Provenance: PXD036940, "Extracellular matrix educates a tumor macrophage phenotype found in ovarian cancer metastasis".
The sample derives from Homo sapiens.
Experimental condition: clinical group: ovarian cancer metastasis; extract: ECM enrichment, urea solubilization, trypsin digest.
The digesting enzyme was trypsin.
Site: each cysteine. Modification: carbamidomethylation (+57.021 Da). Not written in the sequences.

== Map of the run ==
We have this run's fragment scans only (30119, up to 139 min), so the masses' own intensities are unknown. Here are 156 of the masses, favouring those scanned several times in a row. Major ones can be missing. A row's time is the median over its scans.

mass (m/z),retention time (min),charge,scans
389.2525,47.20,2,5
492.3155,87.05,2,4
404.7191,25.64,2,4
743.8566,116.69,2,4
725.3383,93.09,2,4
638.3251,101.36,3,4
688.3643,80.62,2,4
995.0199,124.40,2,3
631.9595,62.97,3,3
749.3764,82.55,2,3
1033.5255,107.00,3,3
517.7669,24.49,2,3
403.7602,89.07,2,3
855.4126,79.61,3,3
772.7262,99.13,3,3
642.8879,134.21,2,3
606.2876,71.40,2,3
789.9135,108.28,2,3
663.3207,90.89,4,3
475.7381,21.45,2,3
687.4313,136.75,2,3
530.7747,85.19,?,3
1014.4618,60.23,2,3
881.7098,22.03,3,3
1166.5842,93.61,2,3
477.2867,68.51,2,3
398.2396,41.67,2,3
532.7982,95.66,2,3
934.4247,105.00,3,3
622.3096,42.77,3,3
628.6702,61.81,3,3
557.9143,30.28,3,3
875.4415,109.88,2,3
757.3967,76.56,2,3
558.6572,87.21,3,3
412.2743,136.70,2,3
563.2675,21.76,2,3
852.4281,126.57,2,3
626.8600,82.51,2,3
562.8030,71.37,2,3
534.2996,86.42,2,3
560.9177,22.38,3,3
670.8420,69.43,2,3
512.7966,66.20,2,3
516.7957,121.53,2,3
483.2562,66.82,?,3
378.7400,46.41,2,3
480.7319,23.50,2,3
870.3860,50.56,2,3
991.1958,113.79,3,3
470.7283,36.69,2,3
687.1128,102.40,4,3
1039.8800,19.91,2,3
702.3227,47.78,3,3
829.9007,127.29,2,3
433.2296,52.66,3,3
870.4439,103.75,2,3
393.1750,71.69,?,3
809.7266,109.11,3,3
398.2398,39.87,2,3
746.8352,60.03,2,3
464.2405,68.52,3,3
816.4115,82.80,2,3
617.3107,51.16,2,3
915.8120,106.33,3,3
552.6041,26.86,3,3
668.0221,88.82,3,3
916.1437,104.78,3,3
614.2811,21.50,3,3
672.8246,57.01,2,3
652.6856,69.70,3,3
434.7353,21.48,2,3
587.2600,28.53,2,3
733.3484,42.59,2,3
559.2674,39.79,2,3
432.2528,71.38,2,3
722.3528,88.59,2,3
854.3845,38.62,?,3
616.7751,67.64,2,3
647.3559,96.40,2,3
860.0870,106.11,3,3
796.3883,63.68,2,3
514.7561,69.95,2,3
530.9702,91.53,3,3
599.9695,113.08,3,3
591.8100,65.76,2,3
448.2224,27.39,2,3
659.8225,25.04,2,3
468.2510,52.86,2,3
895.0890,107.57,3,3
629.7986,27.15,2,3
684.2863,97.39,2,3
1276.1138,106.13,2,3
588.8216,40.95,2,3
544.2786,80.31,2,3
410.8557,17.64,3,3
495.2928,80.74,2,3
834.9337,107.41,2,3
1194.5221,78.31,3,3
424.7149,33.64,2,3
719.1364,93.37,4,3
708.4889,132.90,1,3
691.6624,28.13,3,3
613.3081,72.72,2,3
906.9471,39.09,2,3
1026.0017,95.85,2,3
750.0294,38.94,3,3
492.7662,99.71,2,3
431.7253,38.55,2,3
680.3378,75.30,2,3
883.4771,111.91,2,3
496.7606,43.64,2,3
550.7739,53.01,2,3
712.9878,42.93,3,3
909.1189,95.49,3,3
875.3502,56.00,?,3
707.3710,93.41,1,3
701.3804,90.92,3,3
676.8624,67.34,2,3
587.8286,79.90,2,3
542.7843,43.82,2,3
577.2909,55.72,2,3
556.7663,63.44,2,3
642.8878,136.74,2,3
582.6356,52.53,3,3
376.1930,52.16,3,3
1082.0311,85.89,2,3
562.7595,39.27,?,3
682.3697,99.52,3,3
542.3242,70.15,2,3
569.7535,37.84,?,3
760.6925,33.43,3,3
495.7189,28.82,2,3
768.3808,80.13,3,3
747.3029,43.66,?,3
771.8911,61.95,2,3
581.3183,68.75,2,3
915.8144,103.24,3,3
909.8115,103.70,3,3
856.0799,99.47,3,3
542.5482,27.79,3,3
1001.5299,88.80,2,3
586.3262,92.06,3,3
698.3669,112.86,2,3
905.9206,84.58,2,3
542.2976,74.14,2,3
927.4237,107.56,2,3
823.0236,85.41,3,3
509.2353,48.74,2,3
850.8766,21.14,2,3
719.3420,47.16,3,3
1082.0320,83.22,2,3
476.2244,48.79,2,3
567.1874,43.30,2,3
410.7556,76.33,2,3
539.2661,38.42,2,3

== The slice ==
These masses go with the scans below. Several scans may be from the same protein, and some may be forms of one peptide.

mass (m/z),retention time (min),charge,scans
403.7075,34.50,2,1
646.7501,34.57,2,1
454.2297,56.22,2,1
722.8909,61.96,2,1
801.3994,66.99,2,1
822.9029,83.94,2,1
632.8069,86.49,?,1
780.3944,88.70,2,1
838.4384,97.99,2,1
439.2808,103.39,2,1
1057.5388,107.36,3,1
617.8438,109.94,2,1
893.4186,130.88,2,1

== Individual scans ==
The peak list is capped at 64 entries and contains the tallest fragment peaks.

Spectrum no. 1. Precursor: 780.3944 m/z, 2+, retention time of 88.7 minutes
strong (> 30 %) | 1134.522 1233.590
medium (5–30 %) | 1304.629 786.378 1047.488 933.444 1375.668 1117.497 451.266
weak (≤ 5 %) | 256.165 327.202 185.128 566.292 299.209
Proposed sequence: LAAAVSNFGYDLYR (secure)
Ions assigned:
451.266: y3
566.292: y4
786.378: y6
933.444: y7
1047.488: y8
1134.522: y9
1233.590: y10
1304.629: y11
1375.668: y12
185.128: b2
256.165: b3
327.202: b4
1117.497: y9-NH3
299.209: a4

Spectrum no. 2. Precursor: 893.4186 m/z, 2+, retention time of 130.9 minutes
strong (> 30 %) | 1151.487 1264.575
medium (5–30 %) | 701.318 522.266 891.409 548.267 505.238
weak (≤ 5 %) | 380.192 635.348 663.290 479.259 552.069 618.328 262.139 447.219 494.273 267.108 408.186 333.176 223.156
Proposed sequence: (+43.01)-VIEHIMEDLDTNADK (probable)
Ions assigned:
262.139: y2
333.176: y3
447.219: y4
548.267: y5
663.290: y6
891.409: y8
1151.487: y10
1264.575: y11
701.318: y12++
522.266: b4
635.348: b5
494.273: a4
267.108: internal EH
380.192: internal IEH

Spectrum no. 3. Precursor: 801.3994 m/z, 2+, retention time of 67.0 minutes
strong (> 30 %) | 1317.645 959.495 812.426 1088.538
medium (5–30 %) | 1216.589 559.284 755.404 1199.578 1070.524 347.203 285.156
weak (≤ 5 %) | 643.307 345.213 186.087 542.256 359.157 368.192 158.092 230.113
Proposed sequence: NAVTQEFGPVPDTAR (secure)
Ions assigned:
347.203: y3
559.284: y5
755.404: y7
812.426: y8
959.495: y9
1088.538: y10
1216.589: y11
1317.645: y12
186.087: b2
285.156: b3
643.307: b6
542.256: y5-NH3
1070.524: y10-H2O
1199.578: y11-NH3
368.192: b4-H2O
158.092: a2
230.113: internal TQ
359.157: internal TQE

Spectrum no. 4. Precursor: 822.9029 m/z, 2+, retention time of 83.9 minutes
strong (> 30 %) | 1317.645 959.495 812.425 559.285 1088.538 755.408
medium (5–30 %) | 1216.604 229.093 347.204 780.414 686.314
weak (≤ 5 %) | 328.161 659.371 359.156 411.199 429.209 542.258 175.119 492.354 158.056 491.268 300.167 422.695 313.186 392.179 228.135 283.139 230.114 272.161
Compared with scan 3, this peptide measures about 43.01 Da heavier. Recurring here: that scan's y3, y5, y7, y8, y9, y10, y11 and y12. Shifted by that mass: scan 3's b2 to 229.093, b3 to 328.161, b6 to 686.314.
Proposed sequence: (+43.01)-NAVTQEFGPVPDTAR (probable)
Ions assigned:
175.119: y1
347.204: y3
559.285: y5
755.408: y7
812.425: y8
959.495: y9
1088.538: y10
1216.604: y11
1317.645: y12
158.056: b1
229.093: b2
328.161: b3
429.209: b4
686.314: b6
542.258: y5-NH3
411.199: b4-H2O
300.167: a3
230.114: internal TQ
272.161: internal AVT
359.156: internal TQE

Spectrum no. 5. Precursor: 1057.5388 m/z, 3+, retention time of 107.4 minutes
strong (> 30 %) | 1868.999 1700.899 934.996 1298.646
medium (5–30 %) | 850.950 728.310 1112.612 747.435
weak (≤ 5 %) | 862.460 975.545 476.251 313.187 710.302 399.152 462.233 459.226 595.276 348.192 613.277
Proposed sequence: QAIYVPADDLTDPAPATTFAHLDATTVLSR (probable)
Ions assigned:
747.435: y7
862.460: y8
975.545: y9
1112.612: y10
1700.899: y16
850.950: y16++
1868.999: y18
934.996: y18++
313.187: b3
476.251: b4
1298.646: b25++
459.226: b4-NH3
348.192: internal AIY
399.152: internal PADD

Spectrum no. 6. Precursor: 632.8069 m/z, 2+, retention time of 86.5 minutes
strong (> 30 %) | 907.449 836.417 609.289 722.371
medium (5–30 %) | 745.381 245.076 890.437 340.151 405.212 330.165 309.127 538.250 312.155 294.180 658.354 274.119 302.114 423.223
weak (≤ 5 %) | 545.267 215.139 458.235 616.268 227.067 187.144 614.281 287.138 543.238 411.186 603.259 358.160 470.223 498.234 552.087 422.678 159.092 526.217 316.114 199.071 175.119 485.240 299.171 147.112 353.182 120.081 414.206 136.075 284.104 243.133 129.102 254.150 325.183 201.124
Proposed sequence: EDIANLADEFK (secure)
Ions assigned:
147.112: y1
294.180: y2
423.223: y3
538.250: y4
609.289: y5
722.371: y6
836.417: y7
907.449: y8
245.076: b2
358.160: b3
543.238: b5
129.102: y1-H2O
405.212: y3-H2O
227.067: b2-H2O
340.151: b3-H2O
411.186: b4-H2O
526.217: b5-NH3
330.165: a3
299.171: internal IAN
316.114: internal ADE
120.081: imm F

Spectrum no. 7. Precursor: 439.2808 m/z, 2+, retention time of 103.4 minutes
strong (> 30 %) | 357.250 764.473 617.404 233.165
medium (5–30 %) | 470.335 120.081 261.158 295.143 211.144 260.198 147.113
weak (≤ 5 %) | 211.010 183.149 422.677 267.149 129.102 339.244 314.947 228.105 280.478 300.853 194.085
Proposed sequence: IFFLPLK (secure)
Ions assigned:
147.113: y1
260.198: y2
357.250: y3
470.335: y4
617.404: y5
764.473: y6
261.158: b2
129.102: y1-H2O
233.165: a2
183.149: internal LP-CO
211.144: internal LP
267.149: internal FF-CO
295.143: internal FF
120.081: imm F

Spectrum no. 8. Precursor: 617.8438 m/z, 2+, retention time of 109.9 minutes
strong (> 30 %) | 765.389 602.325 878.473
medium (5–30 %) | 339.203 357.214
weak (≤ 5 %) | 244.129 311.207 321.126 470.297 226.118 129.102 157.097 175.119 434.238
Proposed sequence: (+43.01)-LSILYPATTGR (probable)
Ions assigned:
175.119: y1
434.238: y4
602.325: y6
765.389: y7
878.473: y8
157.097: b1
244.129: b2
357.214: b3
470.297: b4
226.118: b2-H2O
339.203: b3-H2O
129.102: a1

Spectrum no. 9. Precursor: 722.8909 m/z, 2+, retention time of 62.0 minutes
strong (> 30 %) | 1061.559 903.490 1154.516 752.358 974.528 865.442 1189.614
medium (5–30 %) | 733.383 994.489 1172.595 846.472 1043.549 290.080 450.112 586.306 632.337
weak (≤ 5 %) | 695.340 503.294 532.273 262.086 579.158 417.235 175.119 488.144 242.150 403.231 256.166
Proposed sequence: AAIQSAGLTETLNR (secure)
Ions assigned:
175.119: y1
503.294: y4
632.337: y5
733.383: y6
846.472: y7
903.490: y8
974.528: y9
1061.559: y10
1189.614: y11
256.166: b3
1172.595: y11-NH3
586.306: y11-H2O++
242.150: internal IQ

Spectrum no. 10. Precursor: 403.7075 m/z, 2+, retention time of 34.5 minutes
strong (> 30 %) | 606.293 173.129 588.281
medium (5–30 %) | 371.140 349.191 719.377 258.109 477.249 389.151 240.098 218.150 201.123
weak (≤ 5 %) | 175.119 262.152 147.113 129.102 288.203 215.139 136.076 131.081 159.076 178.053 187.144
Proposed sequence: SLEQMAK (secure)
Ions assigned:
147.113: y1
218.150: y2
349.191: y3
477.249: y4
606.293: y5
719.377: y6
201.123: b2
129.102: y1-H2O
588.281: y5-H2O
173.129: a2
240.098: internal EQ-H2O
258.109: internal EQ
371.140: internal EQM-H2O
389.151: internal EQM

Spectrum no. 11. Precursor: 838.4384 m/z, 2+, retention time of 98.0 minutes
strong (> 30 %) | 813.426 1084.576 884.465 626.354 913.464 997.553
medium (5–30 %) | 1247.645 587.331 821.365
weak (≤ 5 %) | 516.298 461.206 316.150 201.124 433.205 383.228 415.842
Proposed sequence: ISIDYSLAPEAPFPR (secure)
Ions assigned:
516.298: y4
587.331: y5
813.426: y7
884.465: y8
997.553: y9
1084.576: y10
1247.645: y11
201.124: b2
316.150: internal SID

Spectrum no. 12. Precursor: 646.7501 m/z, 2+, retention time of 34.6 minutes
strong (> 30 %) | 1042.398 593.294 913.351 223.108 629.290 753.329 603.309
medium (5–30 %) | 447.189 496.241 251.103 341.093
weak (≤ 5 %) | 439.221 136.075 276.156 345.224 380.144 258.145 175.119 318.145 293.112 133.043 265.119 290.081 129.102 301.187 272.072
Proposed sequence: SYECCPGYEK (secure)
Ions assigned:
276.156: y2
439.221: y3
496.241: y4
593.294: y5
753.329: y6
913.351: y7
1042.398: y8
251.103: b2
380.144: b3
129.102: y1-H2O
258.145: y2-H2O
223.108: a2
265.119: internal YE-CO
272.072: internal EC-H2O
290.081: internal EC
293.112: internal YE
318.145: internal PGY
447.189: internal PGYE
133.043: imm C(cam)
136.075: imm Y

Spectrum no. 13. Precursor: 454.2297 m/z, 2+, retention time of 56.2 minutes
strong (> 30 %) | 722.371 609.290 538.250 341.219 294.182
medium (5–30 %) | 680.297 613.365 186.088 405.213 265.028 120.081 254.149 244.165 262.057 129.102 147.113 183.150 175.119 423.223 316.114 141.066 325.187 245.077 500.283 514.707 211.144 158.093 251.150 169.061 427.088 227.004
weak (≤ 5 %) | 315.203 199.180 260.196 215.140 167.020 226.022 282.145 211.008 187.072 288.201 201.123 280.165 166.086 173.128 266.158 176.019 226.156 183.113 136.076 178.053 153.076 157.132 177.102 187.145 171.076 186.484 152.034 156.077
Relative to scan 6, this peptide measures about 357.15 Da lighter. The peaks in common include scan 6's y1, y2, y3, y4, y5 and y6. Shifted by that mass: scan 6's b5 to 186.088 (b2 here).
Proposed sequence: ANLADEFK (secure)
Ions assigned:
147.113: y1
294.182: y2
423.223: y3
538.250: y4
609.290: y5
722.371: y6
186.088: b2
129.102: y1-H2O
405.213: y3-H2O
169.061: b2-NH3
282.145: b3-NH3
158.093: a2
187.072: internal AD
245.077: internal DE
316.114: internal ADE
120.081: imm F

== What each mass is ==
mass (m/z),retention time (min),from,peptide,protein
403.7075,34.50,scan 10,SLEQMAK,HADHB
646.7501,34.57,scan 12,SYECCPGYEK,TGFBI
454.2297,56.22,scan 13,ANLADEFK,ACO2
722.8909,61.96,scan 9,AAIQSAGLTETLNR,TGFBI
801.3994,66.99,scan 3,NAVTQEFGPVPDTAR,ACO2
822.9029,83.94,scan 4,(+43.01)-NAVTQEFGPVPDTAR,ACO2
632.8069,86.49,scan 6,EDIANLADEFK,ACO2
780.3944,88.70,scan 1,LAAAVSNFGYDLYR,SERPINF1
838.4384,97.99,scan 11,ISIDYSLAPEAPFPR,LIPE
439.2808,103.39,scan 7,IFFLPLK,SERPINF1
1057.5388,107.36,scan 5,QAIYVPADDLTDPAPATTFAHLDATTVLSR,ATP5F1B
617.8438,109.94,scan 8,(+43.01)-LSILYPATTGR,PRDX6
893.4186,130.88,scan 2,(+43.01)-VIEHIMEDLDTNADK,S100A9

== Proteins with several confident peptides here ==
- Scans 1 and 7: 2 peptides of Pigment epithelium-derived factor (SERPINF1, P36955). These scans cover residues 54-67 and 275-281 of its 418 residues.
- Scans 3, 4, 6 and 13: 3 peptides of Aconitate hydratase, mitochondrial (ACO2, Q99798). These scans cover residues 313-323 and 634-648 of its 780 residues.
- Scans 9 and 12: 2 peptides of Transforming growth factor-beta-induced protein ig-h3 (TGFBI, Q15582). These scans cover residues 81-90 and 520-533 of its 683 residues.